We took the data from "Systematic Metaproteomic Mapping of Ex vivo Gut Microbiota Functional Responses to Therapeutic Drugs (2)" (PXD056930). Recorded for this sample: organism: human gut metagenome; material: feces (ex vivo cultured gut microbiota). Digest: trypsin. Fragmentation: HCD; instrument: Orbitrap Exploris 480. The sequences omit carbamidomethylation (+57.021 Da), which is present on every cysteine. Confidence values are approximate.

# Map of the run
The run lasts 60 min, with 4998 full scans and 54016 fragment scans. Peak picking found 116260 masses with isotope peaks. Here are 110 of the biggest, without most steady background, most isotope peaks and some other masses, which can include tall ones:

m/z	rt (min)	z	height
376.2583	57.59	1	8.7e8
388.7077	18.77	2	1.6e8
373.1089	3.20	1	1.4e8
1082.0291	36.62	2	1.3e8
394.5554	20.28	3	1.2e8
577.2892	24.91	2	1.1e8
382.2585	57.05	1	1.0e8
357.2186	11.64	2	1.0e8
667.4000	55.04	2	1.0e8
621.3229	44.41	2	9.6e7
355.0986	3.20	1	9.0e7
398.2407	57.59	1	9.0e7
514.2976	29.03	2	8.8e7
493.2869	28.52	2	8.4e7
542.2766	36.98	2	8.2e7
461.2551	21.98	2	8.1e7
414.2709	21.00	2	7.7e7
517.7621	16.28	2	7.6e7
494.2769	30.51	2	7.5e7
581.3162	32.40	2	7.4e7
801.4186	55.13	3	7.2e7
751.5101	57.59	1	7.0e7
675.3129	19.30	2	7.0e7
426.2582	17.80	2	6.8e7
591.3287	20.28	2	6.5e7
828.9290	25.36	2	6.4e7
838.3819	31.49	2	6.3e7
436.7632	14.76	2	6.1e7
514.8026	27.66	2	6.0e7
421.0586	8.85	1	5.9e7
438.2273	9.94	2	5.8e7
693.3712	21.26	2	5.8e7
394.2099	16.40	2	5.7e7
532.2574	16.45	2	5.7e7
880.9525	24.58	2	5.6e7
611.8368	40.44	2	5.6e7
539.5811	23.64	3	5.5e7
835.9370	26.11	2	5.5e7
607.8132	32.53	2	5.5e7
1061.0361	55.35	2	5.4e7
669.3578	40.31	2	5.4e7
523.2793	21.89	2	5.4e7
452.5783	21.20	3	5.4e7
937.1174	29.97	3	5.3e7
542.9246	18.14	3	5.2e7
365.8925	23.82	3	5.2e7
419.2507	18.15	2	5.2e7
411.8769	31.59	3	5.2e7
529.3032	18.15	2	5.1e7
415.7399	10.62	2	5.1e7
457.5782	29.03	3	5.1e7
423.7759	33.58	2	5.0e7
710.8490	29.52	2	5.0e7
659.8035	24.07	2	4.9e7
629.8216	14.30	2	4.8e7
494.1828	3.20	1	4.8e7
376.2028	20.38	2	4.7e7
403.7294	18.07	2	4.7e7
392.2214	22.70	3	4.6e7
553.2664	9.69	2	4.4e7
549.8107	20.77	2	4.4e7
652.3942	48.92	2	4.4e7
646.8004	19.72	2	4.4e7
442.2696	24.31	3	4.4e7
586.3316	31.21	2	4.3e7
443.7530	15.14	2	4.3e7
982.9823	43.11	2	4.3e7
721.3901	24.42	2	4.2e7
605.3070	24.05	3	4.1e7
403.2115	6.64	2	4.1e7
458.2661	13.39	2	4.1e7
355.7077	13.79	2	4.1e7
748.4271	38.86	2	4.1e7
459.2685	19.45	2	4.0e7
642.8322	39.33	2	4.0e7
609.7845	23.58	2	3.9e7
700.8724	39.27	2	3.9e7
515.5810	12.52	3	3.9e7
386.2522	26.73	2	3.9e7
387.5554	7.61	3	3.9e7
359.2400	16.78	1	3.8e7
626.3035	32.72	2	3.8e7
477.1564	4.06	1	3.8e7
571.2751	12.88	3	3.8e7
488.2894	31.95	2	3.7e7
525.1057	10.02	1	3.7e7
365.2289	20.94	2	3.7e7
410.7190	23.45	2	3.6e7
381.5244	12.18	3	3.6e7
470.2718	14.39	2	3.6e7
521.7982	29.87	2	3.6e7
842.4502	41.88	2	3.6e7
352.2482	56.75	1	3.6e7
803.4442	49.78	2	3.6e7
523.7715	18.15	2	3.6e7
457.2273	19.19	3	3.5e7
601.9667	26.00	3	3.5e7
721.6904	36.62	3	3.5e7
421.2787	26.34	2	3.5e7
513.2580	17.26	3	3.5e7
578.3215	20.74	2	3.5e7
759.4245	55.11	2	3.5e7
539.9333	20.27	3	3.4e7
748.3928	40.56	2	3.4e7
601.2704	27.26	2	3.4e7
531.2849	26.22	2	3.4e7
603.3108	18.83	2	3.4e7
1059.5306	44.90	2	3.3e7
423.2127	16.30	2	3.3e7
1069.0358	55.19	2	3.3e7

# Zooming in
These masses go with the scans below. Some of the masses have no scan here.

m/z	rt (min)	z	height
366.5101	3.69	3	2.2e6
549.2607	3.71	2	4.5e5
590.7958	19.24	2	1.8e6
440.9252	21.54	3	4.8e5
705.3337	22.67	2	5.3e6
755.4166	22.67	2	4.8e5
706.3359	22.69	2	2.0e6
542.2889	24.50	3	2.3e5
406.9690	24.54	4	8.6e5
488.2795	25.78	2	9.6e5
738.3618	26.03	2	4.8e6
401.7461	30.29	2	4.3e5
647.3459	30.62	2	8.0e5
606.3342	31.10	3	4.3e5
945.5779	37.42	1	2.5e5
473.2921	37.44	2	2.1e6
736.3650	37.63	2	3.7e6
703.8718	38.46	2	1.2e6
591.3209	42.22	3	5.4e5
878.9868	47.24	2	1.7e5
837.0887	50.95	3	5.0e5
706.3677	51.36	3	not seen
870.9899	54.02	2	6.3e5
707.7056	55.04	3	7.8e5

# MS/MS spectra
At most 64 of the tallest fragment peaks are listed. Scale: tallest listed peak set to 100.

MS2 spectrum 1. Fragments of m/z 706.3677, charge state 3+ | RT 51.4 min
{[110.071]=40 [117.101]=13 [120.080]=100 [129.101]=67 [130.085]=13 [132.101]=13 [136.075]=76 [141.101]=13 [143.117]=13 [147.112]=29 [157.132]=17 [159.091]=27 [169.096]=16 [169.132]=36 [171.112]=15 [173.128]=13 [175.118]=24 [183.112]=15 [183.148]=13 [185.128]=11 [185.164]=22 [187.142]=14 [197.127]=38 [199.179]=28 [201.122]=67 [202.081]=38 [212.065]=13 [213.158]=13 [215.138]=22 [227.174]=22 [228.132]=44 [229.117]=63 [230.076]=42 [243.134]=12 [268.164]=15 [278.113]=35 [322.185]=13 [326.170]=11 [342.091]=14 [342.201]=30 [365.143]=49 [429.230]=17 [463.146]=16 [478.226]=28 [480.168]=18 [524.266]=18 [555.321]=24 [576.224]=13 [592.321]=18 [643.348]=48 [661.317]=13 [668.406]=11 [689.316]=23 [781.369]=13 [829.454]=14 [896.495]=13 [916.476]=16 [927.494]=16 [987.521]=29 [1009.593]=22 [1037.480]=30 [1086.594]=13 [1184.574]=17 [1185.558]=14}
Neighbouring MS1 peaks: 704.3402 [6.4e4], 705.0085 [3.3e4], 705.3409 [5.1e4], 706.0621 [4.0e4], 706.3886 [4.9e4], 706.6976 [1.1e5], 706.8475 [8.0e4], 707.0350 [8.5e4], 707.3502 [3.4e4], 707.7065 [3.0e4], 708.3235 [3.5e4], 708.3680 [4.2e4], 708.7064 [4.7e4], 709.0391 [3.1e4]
Identified fragments: no ion series assigned
Peptide candidates: none found

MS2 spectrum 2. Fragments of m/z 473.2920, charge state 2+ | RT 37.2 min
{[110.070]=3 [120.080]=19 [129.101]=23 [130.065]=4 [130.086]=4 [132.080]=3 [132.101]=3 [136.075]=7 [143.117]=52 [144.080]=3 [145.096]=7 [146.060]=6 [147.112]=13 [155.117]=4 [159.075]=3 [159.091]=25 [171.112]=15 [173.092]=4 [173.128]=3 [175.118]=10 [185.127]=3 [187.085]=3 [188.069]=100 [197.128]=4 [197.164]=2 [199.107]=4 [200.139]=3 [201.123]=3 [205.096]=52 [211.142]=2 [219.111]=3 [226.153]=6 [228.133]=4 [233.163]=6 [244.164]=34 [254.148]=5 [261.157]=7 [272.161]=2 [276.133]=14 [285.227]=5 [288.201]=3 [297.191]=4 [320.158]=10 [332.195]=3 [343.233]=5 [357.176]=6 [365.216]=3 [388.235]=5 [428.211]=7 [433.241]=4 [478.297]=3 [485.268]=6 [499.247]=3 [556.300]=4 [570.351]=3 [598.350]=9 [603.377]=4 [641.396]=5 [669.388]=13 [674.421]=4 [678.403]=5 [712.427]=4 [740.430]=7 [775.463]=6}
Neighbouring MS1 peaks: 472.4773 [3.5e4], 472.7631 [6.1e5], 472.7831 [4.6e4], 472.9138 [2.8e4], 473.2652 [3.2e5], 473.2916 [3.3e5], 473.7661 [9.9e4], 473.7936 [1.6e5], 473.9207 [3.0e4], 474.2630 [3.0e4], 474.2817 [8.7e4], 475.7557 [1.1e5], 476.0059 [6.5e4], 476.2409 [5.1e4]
Identified fragments: y1 +K 147.11, y2 +P 244.16, y3 +V 343.23, y5 +FI 603.38, y6 +A 674.42, y7 +T 775.46, y7++ 388.24, b2 +GL 171.11, b3 +T 272.16, y1-H2O 129.10, y1-NH3 130.09, y2-H2O 226.15, b3-H2O 254.15, a2 143.12, int TAF 320.16, int AFI 332.20, int LTAF 433.24, imm. F 120.08
Peptide candidates:
  GLTAFIVPK | 0.85

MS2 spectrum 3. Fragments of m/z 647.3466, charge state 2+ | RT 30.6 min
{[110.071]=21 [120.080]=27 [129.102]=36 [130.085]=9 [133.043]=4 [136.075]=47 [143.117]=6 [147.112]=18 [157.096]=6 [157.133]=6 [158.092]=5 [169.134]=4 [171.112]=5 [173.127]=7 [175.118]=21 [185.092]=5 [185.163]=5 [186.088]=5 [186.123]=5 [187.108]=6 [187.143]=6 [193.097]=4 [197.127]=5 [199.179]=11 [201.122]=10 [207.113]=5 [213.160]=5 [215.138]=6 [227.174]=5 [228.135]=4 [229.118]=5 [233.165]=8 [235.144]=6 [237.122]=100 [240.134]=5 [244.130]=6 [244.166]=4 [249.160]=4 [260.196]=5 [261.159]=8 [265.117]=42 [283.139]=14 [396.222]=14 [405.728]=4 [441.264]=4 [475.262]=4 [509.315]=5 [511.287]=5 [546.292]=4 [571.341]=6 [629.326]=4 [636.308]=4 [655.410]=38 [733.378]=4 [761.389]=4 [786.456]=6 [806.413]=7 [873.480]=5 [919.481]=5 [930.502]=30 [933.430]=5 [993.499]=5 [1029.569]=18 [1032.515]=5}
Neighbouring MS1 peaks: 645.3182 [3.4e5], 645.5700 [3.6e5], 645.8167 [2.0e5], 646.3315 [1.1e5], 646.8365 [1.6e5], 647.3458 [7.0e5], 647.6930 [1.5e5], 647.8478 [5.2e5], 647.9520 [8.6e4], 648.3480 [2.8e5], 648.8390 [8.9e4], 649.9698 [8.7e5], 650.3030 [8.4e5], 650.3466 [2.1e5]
Identified fragments: y1 +K 147.11, y2 +I 260.20, y6 655.41, y7 +M 786.46, y8 +S 873.48, y9 +G 930.50, y10 +V 1029.57, b2 +TY 265.12, y1-H2O 129.10, y1-NH3 130.09, a2 237.12, int VG 157.10, int GQ-CO 158.09, int GQ 186.09, int II-CO 199.18, int II 227.17, int VGS 244.13, int PGQ 283.14, int PGQI 396.22, imm. Y 136.08
Peptide candidates:
  TYVGSMPGQIIK | 0.99

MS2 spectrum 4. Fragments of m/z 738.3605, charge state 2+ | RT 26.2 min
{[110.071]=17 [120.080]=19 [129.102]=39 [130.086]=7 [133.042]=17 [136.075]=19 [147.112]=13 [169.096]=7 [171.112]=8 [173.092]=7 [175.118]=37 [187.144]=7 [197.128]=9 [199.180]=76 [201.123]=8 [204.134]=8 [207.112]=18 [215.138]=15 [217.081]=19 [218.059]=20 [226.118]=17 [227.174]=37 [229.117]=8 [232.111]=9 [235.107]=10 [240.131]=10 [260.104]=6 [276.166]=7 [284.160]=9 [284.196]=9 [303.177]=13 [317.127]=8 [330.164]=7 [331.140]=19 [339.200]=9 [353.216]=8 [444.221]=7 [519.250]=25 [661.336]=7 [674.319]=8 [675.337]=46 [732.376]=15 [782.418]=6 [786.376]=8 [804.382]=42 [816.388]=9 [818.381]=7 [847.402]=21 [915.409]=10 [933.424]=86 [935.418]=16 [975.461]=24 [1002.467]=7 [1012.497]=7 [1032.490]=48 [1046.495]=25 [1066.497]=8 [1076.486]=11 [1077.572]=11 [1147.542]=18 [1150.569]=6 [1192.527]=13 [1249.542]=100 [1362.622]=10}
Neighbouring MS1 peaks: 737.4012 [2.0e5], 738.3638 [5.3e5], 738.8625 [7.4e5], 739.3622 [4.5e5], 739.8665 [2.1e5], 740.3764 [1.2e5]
Identified fragments: y1 +R 175.12, y3 +GA 303.18, y5 +SE 519.25, y7 +GV 675.34, y8 +E 804.38, y9 +E 933.42, y10 +V 1032.49, y11 +C 1192.53, y12 +G 1249.54, y13 +L 1362.62, b2 +IL 227.17, b3 +G 284.20, b4 +C 444.22, y8-H2O 786.38, y9-H2O 915.41, a2 199.18, int LG 171.11, int VE-CO 201.12, int SE 217.08, int GC 218.06, int VE 229.12, int CV-CO 232.11, int CV 260.10, int GCV 317.13, int LGC 331.14, imm. C(cam) 133.04
Peptide candidates:
  ILGCVEEGVSEGAR | 0.99

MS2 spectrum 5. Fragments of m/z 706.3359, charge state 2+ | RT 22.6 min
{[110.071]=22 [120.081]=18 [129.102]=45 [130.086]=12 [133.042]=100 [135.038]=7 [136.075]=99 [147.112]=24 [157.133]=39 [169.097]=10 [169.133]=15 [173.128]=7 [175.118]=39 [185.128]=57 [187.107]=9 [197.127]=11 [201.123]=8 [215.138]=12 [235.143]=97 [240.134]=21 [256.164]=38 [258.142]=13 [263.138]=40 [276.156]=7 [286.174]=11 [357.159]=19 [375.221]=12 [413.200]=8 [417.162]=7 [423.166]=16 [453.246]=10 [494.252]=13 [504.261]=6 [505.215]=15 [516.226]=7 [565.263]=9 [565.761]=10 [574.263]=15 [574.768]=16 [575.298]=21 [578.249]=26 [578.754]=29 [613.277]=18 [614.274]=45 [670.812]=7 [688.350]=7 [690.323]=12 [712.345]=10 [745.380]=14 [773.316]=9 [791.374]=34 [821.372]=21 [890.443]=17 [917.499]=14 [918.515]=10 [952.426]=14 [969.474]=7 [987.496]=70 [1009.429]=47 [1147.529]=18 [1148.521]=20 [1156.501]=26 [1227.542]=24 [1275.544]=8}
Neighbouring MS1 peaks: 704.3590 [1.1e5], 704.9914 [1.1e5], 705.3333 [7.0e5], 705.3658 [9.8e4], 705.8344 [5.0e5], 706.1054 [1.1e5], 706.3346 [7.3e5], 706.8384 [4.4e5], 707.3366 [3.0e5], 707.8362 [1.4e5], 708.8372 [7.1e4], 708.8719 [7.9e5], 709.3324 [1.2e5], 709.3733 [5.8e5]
Identified fragments: y1 +K 147.11, y2 +E 276.16, y3 +V 375.22, y4 +E 504.26, y5 +A 575.30, y6 +D 690.32, y7 +T 791.37, y8 +V 890.44, y9 +P 987.50, y9++ 494.25, y10 +C 1147.53, y10++ 574.26, b2 +YV 263.14, b3 +C 423.17, y1-H2O 129.10, y1-NH3 130.09, y2-H2O 258.14, y9-H2O 969.47, y10-H2O++ 565.26, y10-NH3++ 565.76, a2 235.14, int VCP 357.16, int PVTD 413.20, int TDAE 417.16, int PVTDAE 613.28, imm. C(cam) 133.04, imm. Y 136.08, y10++ isotope 574.77
Peptide candidates:
  YVCPVTDAEVEK isolated at M+2 | 0.99

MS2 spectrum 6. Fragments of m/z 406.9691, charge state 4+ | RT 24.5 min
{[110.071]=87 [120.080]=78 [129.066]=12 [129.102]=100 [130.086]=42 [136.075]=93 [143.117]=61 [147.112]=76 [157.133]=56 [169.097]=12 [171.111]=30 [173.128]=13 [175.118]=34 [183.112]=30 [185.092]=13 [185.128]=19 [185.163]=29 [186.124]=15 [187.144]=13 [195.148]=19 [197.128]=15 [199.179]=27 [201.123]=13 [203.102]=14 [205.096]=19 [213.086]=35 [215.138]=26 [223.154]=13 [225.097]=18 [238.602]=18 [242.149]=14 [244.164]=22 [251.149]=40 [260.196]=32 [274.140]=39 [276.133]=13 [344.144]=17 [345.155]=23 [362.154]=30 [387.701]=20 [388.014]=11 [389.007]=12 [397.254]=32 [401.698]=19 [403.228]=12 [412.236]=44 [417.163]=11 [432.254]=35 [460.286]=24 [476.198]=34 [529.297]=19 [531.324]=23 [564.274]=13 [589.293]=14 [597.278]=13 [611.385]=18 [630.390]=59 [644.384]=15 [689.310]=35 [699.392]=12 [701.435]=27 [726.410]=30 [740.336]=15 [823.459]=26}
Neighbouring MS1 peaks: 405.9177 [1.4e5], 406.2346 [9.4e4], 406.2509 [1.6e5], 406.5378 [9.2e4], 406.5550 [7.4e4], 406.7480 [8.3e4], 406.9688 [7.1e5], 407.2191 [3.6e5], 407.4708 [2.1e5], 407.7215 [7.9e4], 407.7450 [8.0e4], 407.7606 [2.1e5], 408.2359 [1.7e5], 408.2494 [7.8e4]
Identified fragments: y1 +K 147.11, y2 +L 260.20, y3 +H 397.25, y5 +TL 611.39, y6 +D 726.41, y7 +P 823.46, y7++ 412.24, b2 +SH 225.10, b3 +H 362.15, b4 +N 476.20, b4++ 238.60, b7 +VGG 689.31, b7++ 345.16, b8++ +L 401.70, y1-H2O 129.10, y1-NH3 130.09, y7-H2O++ 403.23, b3-H2O 344.14, int PDTLH 564.27, imm. H 110.07
Peptide candidates:
  SHHNVGGLPDTLHLK | 0.99

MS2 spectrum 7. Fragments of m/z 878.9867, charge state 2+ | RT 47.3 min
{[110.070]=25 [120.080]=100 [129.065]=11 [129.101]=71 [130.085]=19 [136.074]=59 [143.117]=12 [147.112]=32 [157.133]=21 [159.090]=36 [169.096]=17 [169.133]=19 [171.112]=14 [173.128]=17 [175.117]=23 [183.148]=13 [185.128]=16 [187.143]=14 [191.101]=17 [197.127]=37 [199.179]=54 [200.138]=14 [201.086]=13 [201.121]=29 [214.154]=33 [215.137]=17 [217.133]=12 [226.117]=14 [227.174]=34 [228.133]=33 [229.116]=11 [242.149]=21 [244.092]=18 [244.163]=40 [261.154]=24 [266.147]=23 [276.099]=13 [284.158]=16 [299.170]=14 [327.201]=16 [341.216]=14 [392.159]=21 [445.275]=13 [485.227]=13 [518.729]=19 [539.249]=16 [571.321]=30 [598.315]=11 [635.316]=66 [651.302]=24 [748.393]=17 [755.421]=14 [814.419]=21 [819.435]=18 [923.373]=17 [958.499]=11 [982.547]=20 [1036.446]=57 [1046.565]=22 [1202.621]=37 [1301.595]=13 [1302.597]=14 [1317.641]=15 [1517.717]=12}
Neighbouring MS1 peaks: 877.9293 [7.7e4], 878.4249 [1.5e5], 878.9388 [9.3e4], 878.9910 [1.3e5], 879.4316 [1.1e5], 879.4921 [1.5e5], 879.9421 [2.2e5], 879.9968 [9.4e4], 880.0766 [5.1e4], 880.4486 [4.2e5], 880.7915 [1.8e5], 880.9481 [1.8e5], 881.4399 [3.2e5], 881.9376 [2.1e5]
Identified fragments: y1 +K 147.11, y2 +P 244.16, y5 +PFM[+15.9949] 635.32, y6 +L 748.39, y7 +A 819.44, y9 +NL 1046.57, b2 +II 227.17, b6 598.32, y1-H2O 129.10, y1-NH3 130.09, y3-CH4SO 327.20, y5-CH4SO 571.32, a2 199.18, int NLA 299.17, int INL 341.22, int PFM[+15.9949] 392.16, imm. F 120.08
Peptide candidates:
  IIAGENINLALPFM[+15.9949]PK | 0.99
Likely also present: QLAEDPFNNWVALNK, 2+, precursor 879.94. Ions: b2 242.15, y2 261.15, y4 445.28, y8 958.50, y10 1202.62, y11 1317.64, y13 1517.72

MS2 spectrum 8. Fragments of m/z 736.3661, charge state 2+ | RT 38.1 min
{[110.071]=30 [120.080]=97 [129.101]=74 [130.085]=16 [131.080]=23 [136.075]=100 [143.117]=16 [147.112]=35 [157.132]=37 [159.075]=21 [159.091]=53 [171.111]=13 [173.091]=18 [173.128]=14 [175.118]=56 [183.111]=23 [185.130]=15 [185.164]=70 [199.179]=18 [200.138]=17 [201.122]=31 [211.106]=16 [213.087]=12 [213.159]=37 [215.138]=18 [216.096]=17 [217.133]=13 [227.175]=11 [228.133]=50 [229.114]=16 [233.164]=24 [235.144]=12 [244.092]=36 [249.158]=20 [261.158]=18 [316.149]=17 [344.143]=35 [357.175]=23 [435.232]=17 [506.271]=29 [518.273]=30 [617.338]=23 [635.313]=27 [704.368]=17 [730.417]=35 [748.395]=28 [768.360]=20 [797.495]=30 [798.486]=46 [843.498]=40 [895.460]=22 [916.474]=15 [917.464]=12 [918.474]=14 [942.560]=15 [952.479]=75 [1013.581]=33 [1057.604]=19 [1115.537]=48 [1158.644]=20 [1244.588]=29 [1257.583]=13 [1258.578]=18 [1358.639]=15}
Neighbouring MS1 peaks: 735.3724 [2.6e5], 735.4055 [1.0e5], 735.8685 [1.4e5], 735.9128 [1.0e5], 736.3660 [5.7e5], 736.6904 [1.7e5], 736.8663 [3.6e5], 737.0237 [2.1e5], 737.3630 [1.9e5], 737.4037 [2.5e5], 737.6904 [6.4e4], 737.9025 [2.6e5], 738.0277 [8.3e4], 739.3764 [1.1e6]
Identified fragments: y1 +R 175.12, y3 +PY 435.23, y4 +A 506.27, y6 +VE[+14.0157] 748.40, y7 +F 895.46, y8 +G 952.48, y9 +Y 1115.54, y10 +E 1244.59, y11 +N 1358.64, b2 +IN 228.13, b3 +E 357.18, b2-NH3 211.11, a2 200.14, imm. F 120.08, imm. Y 136.08
Peptide candidates:
  INEYGFVE[+14.0157]APYR | 0.50

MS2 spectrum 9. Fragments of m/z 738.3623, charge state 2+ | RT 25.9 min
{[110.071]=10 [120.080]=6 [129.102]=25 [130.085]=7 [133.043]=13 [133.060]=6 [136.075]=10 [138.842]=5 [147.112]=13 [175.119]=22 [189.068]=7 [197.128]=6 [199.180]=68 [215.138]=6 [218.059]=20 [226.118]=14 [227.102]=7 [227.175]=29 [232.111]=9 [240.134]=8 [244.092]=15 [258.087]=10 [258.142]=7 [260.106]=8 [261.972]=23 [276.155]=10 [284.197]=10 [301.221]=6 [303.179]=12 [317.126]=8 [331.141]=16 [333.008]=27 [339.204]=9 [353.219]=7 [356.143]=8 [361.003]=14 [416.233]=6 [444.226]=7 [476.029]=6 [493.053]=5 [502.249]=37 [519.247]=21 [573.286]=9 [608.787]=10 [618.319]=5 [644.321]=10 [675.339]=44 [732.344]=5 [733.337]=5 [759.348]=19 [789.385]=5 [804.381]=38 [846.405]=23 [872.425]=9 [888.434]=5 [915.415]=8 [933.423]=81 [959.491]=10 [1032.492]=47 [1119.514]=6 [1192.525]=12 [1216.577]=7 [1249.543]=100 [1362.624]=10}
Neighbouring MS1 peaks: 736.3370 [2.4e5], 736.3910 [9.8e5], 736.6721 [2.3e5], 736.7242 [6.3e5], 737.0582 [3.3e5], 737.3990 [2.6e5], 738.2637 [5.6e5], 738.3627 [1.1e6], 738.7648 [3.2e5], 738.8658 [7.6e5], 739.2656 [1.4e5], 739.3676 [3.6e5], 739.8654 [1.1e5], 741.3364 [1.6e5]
Same precursor as scan 4 and at about the same time. Shared peaks include scan 4's y5, y7, y8, y9, y10, y11, y12 and y13.
Identified fragments: y1 +R 175.12, y3 +GA 303.18, y5 +SE 519.25, y6 +V 618.32, y7 +G 675.34, y8 +E 804.38, y9 +E 933.42, y10 +V 1032.49, y11 +C 1192.53, y12 +G 1249.54, y13 +L 1362.62, b2 +IL 227.18, b3 +G 284.20, b4 +C 444.23, y9-H2O 915.42, a2 199.18, a4 416.23, int GC 218.06, int CV-CO 232.11, int CV 260.11, int GCV 317.13, int LGC 331.14, imm. C(cam) 133.04
Peptide candidates:
  ILGCVEEGVSEGAR | 0.99

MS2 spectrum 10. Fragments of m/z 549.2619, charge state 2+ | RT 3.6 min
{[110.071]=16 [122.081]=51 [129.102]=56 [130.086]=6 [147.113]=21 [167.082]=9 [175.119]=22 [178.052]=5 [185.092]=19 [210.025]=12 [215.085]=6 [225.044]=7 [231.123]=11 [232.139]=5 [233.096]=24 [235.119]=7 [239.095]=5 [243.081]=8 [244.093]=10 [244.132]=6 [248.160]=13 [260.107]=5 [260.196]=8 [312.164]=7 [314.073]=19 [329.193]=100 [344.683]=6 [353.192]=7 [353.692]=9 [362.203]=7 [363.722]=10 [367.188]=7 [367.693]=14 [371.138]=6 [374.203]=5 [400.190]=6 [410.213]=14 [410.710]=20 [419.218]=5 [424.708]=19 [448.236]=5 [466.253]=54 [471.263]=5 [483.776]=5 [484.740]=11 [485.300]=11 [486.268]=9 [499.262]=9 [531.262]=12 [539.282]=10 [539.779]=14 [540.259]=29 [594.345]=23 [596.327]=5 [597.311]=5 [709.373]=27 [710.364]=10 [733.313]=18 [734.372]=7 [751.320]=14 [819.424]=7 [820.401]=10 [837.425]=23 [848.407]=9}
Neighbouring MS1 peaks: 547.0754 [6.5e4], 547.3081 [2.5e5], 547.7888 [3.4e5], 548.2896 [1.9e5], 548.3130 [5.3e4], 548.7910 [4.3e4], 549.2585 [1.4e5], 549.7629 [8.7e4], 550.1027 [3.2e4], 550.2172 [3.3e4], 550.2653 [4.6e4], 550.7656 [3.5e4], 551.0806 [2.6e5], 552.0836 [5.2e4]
Identified fragments: y1 +R 175.12, y2 +G 232.14, y3 +P 329.19, y4 +H 466.25, y5 +K 594.35, y6 +D 709.37, y7 +Q 837.43, y7++ 419.22, y8++ +M 484.74, y3-NH3 312.16, y7-H2O 819.42, y7-NH3 820.40, y7-H2O++ 410.21, y7-NH3++ 410.71, b2-H2O 243.08, b3-H2O 371.14, b6-H2O 751.32, a2 233.10, precursor-H2O++ 540.26, int HP 235.12, int QD 244.09, int MQ 260.11, imm. H 110.07
Peptide candidates:
  EMQDKHPGR | 0.99

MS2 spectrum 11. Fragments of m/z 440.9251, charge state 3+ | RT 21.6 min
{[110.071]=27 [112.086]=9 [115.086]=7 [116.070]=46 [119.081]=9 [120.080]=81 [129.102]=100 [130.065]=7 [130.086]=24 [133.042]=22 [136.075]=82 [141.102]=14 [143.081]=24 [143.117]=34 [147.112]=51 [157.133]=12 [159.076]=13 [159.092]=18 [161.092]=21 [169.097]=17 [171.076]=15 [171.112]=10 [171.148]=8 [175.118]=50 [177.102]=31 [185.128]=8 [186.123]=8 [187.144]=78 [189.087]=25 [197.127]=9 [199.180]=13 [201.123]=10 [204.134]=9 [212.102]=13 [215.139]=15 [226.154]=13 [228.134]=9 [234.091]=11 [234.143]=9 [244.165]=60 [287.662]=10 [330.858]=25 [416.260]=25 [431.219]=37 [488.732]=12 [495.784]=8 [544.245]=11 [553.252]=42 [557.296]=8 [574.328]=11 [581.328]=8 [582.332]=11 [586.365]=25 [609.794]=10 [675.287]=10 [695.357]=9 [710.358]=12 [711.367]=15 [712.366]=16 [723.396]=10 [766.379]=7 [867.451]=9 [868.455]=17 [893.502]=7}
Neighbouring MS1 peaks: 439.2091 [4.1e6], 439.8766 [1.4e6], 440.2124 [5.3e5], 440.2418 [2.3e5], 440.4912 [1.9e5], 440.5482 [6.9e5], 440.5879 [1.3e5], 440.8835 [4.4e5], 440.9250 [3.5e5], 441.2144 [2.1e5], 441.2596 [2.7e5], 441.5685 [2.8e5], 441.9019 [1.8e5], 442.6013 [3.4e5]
Identified fragments: y1 +R 175.12, y3 +QL 416.26, y5 +GI 586.37, b2++ +KK 129.10, y7-NH3++ 431.22, imm. R-NH3 112.09, imm. Y 136.08
Peptide candidates:
  KKVSEYGIQLR | 0.90

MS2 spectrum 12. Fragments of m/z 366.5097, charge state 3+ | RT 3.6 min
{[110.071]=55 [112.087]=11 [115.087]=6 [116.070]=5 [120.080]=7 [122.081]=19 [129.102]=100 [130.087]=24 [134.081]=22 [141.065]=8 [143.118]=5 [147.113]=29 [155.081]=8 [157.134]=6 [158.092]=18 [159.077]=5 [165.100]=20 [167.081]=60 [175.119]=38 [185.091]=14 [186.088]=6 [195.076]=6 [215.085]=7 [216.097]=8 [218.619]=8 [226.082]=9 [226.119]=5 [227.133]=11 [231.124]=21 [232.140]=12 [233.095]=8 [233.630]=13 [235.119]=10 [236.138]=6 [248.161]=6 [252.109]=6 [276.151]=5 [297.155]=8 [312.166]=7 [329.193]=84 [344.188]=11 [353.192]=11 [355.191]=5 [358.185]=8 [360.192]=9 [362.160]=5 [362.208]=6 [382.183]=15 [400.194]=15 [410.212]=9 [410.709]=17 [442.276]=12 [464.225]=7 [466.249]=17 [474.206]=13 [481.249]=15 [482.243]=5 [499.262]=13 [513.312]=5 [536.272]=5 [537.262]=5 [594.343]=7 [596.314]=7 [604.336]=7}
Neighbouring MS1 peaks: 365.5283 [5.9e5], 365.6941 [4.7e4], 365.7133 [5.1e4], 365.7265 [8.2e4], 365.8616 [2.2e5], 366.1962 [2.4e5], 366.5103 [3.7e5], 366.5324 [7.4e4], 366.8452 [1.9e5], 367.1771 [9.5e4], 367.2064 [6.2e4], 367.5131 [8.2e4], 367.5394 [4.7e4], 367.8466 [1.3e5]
Same neutral mass as scan 10, in a different charge state and at about the same time. Shared peaks include scan 10's y1, y2, y3, y4 and y5.
Identified fragments: y1 +R 175.12, y2 +G 232.14, y3 +P 329.19, y3++ 165.10, y4 +H 466.25, y4++ 233.63, y5 +K 594.34, y6++ +D 355.19, y1-NH3 158.09, y3-NH3 312.17, y7-H2O++ 410.21, y7-NH3++ 410.71, a2 233.10, imm. H 110.07, imm. R-NH3 112.09
Peptide candidates:
  EMQDKHPGR | 0.99

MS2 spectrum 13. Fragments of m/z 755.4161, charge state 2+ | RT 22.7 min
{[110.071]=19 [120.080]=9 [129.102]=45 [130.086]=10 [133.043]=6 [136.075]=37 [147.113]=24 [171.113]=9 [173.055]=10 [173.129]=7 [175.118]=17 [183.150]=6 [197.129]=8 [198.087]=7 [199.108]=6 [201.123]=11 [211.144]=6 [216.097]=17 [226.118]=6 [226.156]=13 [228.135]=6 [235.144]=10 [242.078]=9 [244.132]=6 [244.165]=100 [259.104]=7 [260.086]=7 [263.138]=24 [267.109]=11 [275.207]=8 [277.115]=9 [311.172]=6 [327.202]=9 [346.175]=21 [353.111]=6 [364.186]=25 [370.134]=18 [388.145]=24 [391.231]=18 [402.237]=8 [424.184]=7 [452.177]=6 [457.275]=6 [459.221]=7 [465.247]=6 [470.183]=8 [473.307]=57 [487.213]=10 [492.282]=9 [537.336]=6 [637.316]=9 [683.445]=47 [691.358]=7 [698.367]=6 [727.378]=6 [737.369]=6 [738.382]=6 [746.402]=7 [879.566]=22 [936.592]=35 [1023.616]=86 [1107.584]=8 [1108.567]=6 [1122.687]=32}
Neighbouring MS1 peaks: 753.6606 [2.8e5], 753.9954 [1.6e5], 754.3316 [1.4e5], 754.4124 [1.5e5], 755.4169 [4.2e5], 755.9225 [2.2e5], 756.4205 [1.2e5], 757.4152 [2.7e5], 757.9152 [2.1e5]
Identified fragments: y1 +K 147.11, y2 +K 275.21, y4 +PT 473.31, y6 +PL 683.45, y8 +PV 879.57, y9 +G 936.59, y10 +S 1023.62, y11 +V 1122.69, b2 +N[+0.9840]G 173.06, b3 +S 260.09, b4 +Q 388.15, b5 +V 487.21, y1-H2O 129.10, y1-NH3 130.09, b3-H2O 242.08, b4-H2O 370.13, b5-NH3 470.18, a5 459.22, int PT-CO 171.11, int PL-CO 183.15, int PV 197.13, int SQ-H2O 198.09, int PT 199.11, int PL 211.14, int SQ 216.10, int QV 228.14, int PTK 327.20, int PLPTK 537.34
Peptide candidates:
  N[+0.9840]GSQVSGPVPLPTKK | 0.98

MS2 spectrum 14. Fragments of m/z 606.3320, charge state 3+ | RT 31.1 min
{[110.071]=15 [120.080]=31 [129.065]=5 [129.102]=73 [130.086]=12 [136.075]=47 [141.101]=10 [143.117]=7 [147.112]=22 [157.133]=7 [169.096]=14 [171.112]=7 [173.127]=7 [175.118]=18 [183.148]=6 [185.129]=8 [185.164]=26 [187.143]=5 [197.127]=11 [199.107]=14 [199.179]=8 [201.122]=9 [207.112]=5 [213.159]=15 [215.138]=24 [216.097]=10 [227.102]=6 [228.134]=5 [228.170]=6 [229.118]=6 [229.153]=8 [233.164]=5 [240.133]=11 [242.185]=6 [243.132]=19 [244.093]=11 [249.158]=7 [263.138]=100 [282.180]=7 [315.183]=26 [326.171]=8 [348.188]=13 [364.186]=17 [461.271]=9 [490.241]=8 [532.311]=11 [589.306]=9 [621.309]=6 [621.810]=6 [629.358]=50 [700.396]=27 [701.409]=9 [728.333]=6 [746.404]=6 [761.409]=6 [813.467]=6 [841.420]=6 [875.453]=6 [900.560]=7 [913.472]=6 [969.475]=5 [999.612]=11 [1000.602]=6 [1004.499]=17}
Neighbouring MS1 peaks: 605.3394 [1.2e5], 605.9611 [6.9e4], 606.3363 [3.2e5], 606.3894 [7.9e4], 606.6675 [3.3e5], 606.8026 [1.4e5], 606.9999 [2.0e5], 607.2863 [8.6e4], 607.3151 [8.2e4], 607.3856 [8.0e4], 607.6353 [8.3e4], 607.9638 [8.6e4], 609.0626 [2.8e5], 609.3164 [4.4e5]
Identified fragments: y1 +K 147.11, y3 +NS 348.19, y4 +L 461.27, y5 +A 532.31, y6 +P 629.36, y6++ 315.18, y7 +A 700.40, y8 +I 813.47, b2 +LK 242.19, b6 761.41, b7 +N 875.45, b8 +E 1004.50, y1-H2O 129.10, y1-NH3 130.09, int APA 240.13, int IAP 282.18, imm. Y 136.08
Peptide candidates:
  LKEQYVNEIAPALNSK | 0.99

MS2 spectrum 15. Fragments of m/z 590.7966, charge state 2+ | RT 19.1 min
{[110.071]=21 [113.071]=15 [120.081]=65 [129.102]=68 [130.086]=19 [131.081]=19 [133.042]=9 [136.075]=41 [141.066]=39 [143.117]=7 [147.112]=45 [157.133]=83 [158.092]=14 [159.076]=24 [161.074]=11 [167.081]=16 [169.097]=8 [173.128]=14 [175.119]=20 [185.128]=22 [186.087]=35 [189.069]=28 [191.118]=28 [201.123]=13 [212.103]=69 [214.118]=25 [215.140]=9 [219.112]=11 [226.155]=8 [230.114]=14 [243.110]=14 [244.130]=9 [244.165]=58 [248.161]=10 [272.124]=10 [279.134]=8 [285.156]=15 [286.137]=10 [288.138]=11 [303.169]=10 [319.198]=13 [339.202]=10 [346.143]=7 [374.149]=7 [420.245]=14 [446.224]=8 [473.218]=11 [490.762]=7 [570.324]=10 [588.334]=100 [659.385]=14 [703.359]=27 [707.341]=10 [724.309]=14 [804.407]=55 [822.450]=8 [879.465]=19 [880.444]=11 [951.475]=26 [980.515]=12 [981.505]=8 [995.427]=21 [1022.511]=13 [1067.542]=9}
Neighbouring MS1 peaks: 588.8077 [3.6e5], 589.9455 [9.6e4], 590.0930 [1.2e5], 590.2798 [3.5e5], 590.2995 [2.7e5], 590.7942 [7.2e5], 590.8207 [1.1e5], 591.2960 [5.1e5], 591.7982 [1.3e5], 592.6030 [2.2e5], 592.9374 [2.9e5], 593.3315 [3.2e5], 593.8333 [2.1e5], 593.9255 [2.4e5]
Identified fragments: y1 +K 147.11, y2 +T 248.16, y3 +A 319.20, y4 +T 420.25, y6 +PA 588.33, y7 +D 703.36, y8 +T 804.41, y9 +F 951.48, y10 +A 1022.51, b2 +GT 159.08, b3 +A 230.11, y1-H2O 129.10, y1-NH3 130.09, y6-H2O 570.32, b2-H2O 141.07, b3-H2O 212.10, a2 131.08, int PA 169.10, int AF-CO 191.12, int AF 219.11, int ATA 244.13, imm. F 120.08
Peptide candidates:
  GTAFTDPATATK | 0.99

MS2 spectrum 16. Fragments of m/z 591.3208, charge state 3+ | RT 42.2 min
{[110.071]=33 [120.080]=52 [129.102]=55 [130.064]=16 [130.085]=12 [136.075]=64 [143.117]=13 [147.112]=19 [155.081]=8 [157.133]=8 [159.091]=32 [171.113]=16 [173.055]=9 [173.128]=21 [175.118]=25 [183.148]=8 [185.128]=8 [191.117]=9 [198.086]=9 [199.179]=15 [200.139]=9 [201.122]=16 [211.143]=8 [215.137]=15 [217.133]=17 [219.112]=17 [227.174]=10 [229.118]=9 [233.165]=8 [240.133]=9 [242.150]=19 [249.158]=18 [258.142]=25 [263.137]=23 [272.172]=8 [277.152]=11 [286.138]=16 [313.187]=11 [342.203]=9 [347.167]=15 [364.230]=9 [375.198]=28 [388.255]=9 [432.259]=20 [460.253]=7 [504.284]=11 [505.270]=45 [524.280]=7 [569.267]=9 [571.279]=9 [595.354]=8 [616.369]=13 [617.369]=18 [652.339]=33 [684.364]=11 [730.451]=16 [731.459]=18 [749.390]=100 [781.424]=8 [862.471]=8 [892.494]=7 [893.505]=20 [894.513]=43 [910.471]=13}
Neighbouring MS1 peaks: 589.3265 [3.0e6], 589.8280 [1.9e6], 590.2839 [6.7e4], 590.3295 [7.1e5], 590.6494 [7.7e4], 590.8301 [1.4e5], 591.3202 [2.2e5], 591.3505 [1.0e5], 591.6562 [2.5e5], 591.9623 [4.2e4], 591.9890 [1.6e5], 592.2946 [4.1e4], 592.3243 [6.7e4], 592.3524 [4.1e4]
Identified fragments: y1 +R 175.12, y5 505.27, y6 +F 652.34, y7 +P 749.39, y7++ 375.20, y8 +L 862.47, b6 595.35, b7 +W 781.42, b8 +E 910.47, b2-NH3 211.14, b5-NH3++ 240.13, int PGVWE 569.27, imm. F 120.08, imm. W 159.09
Peptide candidates:
  VKNPGVWELPFGTTAR | 0.90

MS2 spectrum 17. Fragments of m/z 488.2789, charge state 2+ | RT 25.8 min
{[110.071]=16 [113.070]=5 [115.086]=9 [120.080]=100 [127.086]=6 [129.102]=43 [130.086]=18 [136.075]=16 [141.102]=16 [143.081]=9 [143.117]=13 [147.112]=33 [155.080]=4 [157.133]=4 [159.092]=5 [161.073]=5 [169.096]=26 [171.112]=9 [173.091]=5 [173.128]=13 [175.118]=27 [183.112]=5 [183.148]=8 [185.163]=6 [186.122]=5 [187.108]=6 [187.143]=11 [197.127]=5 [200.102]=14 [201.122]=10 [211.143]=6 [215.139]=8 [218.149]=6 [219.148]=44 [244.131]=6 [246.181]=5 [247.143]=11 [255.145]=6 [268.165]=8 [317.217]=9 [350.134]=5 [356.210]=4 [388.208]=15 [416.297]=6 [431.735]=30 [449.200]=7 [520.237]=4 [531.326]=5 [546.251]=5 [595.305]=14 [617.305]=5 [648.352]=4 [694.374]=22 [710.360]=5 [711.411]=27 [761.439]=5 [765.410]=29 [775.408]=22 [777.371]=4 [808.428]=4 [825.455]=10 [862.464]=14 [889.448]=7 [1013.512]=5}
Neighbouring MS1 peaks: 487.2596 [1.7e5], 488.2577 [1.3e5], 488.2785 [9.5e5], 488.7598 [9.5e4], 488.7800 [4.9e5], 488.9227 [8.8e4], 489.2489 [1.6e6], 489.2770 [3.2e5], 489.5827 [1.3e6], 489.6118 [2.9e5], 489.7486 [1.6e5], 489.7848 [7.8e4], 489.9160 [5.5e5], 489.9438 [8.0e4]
Identified fragments: y1 +K 147.11, y2 +V 246.18, y3 +A 317.22, y5 +YD 595.31, y6 +V 694.37, y7 +A 765.41, y8 +P 862.46, y8++ 431.74, b2 +IP 211.14, y1-H2O 129.10, y1-NH3 130.09, a2 183.15, int PAV 268.17, int YDA 350.13, int AVYD 449.20, int PAVYD 546.25, imm. Y 136.08
Peptide candidates:
  IPAVYDAVK | 0.99
Likely also present: FVAAGMNPM[+15.9949]DLKR, 3+, precursor 489.25. Ions: y1 175.12, b2 247.14, y3 416.30, y4 531.33, y6 775.41, y7 889.45

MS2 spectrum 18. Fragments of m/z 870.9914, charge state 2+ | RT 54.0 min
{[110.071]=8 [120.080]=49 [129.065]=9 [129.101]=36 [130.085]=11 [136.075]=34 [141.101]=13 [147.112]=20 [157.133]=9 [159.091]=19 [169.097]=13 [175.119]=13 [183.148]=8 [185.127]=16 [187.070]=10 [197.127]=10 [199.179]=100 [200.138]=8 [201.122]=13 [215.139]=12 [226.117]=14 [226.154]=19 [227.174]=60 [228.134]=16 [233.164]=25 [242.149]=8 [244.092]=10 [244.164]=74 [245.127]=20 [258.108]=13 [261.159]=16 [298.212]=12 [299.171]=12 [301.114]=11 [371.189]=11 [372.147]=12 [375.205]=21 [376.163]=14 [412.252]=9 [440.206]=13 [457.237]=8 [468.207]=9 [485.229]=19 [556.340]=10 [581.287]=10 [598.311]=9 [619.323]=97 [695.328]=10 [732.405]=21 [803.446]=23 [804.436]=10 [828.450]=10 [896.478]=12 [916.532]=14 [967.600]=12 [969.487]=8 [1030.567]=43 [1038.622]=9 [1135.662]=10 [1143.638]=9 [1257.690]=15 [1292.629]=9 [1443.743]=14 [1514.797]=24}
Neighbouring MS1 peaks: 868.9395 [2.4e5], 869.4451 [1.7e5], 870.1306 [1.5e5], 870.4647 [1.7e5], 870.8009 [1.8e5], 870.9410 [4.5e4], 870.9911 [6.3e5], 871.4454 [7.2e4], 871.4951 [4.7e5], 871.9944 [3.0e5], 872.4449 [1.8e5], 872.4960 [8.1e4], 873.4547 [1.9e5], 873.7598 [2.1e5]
Against scan 7, the neutral mass is about 15.99 Da lighter. Shared peaks include scan 7's b2, b6, y1 and y2. Shifted by that mass: scan 7's y5 to 619.32, y6 to 732.41, y7 to 803.45, y9 to 1030.57.
Identified fragments: y1 +K 147.11, y2 +P 244.16, y3 +M 375.21, y5 +PF 619.32, y6 +L 732.41, y7 +A 803.45, y8 +L 916.53, y9 +N 1030.57, y10 +I 1143.64, y11 +N 1257.69, y13 +GE 1443.74, y14 +A 1514.80, b2 +II 227.17, b3 +A 298.21, b6 +GEN 598.31, y1-H2O 129.10, y1-NH3 130.09, y2-H2O 226.15, b6-NH3 581.29, a2 199.18, int AG 129.07, int IA-CO 157.13, int IA 185.13, int GE 187.07, int NI-CO 200.14, int NI 228.13, int IAG 242.15, int EN 244.09, int PF 245.13, int AGE 258.11, int NLA 299.17, int GEN 301.11, int IAGE 371.19, int AGEN 372.15, int PFM 376.16, int INLA 412.25, imm. F 120.08
Peptide candidates:
  IIAGENINLALPFMPK | 0.99

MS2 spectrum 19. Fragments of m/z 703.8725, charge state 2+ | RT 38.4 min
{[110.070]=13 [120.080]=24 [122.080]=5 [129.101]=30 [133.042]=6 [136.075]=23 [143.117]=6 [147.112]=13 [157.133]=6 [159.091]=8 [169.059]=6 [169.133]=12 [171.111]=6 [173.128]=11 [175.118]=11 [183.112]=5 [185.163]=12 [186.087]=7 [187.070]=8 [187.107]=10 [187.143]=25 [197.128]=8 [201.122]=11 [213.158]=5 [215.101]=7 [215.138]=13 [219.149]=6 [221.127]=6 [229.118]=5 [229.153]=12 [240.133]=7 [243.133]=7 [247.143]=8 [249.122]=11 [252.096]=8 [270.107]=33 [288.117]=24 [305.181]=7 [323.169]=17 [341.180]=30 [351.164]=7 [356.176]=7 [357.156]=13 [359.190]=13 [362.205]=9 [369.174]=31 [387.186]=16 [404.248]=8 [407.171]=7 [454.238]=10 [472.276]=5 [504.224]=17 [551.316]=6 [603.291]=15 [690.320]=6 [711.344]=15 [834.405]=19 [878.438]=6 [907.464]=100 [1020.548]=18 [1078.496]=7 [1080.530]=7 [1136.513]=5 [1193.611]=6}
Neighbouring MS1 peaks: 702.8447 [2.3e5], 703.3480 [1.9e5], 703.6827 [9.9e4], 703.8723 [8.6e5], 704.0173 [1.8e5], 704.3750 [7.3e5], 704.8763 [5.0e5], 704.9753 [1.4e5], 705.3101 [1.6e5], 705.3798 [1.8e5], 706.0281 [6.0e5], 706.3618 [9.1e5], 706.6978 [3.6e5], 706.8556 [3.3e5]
Identified fragments: y1 +K 147.11, y3 +SA 305.18, y4 +V 404.25, y5 +F 551.32, y6 +C 711.34, y6++ 356.18, y8 +PV 907.46, y8++ 454.24, y9 +I 1020.55, b2 +EG 187.07, b3 +T 288.12, b4 +V 387.19, y1-H2O 129.10, y2-NH3 201.12, b2-H2O 169.06, b3-H2O 270.11, b4-H2O 369.17, a4 359.19, int PV-CO 169.13, int VI-CO 185.16, int VS 187.11, int PV 197.13, int VI 213.16, int FV-CO 219.15, int FV 247.14, int PVC 357.16, int VCF 407.17, int PVCF 504.22, int PVCFV 603.29, int PVCFVS 690.32, imm. F 120.08, imm. C(cam) 133.04
Peptide candidates:
  EGTVIPVCFVSAK | 0.99

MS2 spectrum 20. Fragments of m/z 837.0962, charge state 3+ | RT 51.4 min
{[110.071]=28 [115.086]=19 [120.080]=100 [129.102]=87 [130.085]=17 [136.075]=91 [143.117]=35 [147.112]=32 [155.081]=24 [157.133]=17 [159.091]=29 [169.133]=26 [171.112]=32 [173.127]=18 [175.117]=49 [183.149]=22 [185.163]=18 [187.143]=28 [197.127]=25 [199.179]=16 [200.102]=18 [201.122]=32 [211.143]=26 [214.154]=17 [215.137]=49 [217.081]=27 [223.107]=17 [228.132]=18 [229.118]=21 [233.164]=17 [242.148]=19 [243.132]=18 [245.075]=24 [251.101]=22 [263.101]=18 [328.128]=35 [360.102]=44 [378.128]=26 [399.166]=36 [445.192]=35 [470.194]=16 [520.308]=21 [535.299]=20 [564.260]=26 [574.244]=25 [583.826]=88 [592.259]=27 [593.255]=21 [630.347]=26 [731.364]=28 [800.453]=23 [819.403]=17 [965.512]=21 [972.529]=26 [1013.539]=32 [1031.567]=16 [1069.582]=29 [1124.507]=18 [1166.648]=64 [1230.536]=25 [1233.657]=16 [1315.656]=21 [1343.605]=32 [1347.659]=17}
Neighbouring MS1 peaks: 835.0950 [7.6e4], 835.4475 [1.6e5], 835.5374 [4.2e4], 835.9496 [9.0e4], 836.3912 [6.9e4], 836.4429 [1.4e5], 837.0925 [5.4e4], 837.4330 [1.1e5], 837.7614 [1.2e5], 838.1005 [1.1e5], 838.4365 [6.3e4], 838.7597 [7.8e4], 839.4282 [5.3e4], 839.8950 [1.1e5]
Identified fragments: y1 +R 175.12, y6 630.35, y8 +GL 800.45, y10 +TA 972.53, y11 +P 1069.58, y11++ 535.30, y12 +P 1166.65, y12++ 583.83, b2 +DE 245.08, b3 +D 360.10, b11 1230.54, b12 +L 1343.61, a2 217.08, int GLG 228.13, int AGL 242.15, imm. H 110.07, imm. Y 136.08
Peptide candidates:
  DEDYVTALEHGLPPTAGLGIGIDR | 0.90

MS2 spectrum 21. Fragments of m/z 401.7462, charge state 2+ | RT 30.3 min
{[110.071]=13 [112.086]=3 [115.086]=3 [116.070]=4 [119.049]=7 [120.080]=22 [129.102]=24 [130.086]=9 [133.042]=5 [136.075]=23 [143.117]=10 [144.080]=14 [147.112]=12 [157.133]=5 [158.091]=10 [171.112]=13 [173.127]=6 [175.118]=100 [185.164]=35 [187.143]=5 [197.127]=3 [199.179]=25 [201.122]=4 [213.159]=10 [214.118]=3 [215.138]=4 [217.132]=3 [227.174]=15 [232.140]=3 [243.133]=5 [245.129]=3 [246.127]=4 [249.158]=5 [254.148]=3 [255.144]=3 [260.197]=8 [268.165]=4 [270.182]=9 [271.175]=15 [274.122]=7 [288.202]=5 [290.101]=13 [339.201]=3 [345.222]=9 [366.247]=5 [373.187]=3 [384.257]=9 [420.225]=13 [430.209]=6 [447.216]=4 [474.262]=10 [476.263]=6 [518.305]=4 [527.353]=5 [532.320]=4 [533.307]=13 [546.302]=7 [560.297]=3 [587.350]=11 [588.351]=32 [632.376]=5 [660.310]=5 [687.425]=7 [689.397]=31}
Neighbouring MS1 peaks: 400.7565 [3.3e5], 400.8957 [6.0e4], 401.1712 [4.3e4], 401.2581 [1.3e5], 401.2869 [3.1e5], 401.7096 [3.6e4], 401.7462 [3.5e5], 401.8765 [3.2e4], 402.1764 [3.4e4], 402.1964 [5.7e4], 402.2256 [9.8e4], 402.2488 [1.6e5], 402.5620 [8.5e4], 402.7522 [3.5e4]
Identified fragments: y1 +K 147.11, y2 +L 260.20, y3 +C 420.23, y4 +L 533.31, y5 +V 632.38, y6 +G 689.40, b2 +IG 171.11, b3 +V 270.18, y1-H2O 129.10, y1-NH3 130.09, a2 143.12, imm. C(cam) 133.04
Peptide candidates:
  IGVLCLK | 0.95

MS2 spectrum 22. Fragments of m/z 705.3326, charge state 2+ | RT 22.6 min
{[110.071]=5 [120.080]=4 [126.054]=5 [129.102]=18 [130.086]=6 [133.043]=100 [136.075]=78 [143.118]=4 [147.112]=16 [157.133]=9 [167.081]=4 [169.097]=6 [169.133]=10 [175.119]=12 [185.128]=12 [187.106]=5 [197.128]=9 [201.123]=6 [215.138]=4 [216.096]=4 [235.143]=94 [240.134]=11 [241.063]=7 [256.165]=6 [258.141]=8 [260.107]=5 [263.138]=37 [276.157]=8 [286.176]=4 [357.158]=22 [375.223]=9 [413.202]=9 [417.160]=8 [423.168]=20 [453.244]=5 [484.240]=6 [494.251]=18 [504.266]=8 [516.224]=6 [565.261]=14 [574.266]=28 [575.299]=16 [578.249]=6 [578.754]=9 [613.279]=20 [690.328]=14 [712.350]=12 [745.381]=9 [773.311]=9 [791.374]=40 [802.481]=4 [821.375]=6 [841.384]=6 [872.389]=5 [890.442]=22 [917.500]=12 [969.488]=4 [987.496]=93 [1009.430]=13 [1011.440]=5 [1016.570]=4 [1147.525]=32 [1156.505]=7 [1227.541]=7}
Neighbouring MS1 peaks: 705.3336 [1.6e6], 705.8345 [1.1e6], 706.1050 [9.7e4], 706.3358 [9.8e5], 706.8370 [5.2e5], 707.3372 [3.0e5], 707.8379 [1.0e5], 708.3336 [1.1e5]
Identified fragments: y1 +K 147.11, y2 +E 276.16, y3 +V 375.22, y4 +E 504.27, y5 +A 575.30, y6 +D 690.33, y7 +T 791.37, y8 +V 890.44, y9 +P 987.50, y9++ 494.25, y10 +C 1147.53, y10++ 574.27, b2 +YV 263.14, b3 +C 423.17, y1-H2O 129.10, y1-NH3 130.09, y2-H2O 258.14, y9-H2O 969.49, y10-H2O++ 565.26, a2 235.14, int PV-CO 169.13, int PV 197.13, int VT 201.12, int VC 260.11, int VCP 357.16, int PVTD 413.20, int TDAE 417.16, int PVTDA 484.24, int PVTDAE 613.28, imm. C(cam) 133.04, imm. Y 136.08
Peptide candidates:
  YVCPVTDAEVEK | 0.99

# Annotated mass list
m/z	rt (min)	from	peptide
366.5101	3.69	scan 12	EMQDKHPGR
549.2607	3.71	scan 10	EMQDKHPGR
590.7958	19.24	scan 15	GTAFTDPATATK
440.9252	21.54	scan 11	KKVSEYGIQLR
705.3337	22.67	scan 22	YVCPVTDAEVEK
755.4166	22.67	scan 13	N[+0.9840]GSQVSGPVPLPTKK
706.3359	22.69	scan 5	YVCPVTDAEVEK isolated at M+2
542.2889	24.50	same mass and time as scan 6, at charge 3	SHHNVGGLPDTLHLK
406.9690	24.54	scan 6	SHHNVGGLPDTLHLK
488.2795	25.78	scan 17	IPAVYDAVK
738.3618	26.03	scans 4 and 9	ILGCVEEGVSEGAR
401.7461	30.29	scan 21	IGVLCLK
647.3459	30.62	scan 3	TYVGSMPGQIIK
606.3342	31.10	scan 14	LKEQYVNEIAPALNSK
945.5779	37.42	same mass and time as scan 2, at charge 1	GLTAFIVPK
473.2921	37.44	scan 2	GLTAFIVPK
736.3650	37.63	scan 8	INEYGFVE[+14.0157]APYR (uncertain)
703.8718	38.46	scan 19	EGTVIPVCFVSAK
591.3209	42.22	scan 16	VKNPGVWELPFGTTAR
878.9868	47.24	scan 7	IIAGENINLALPFM[+15.9949]PK
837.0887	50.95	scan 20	DEDYVTALEHGLPPTAGLGIGIDR
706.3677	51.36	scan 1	no label
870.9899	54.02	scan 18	IIAGENINLALPFMPK
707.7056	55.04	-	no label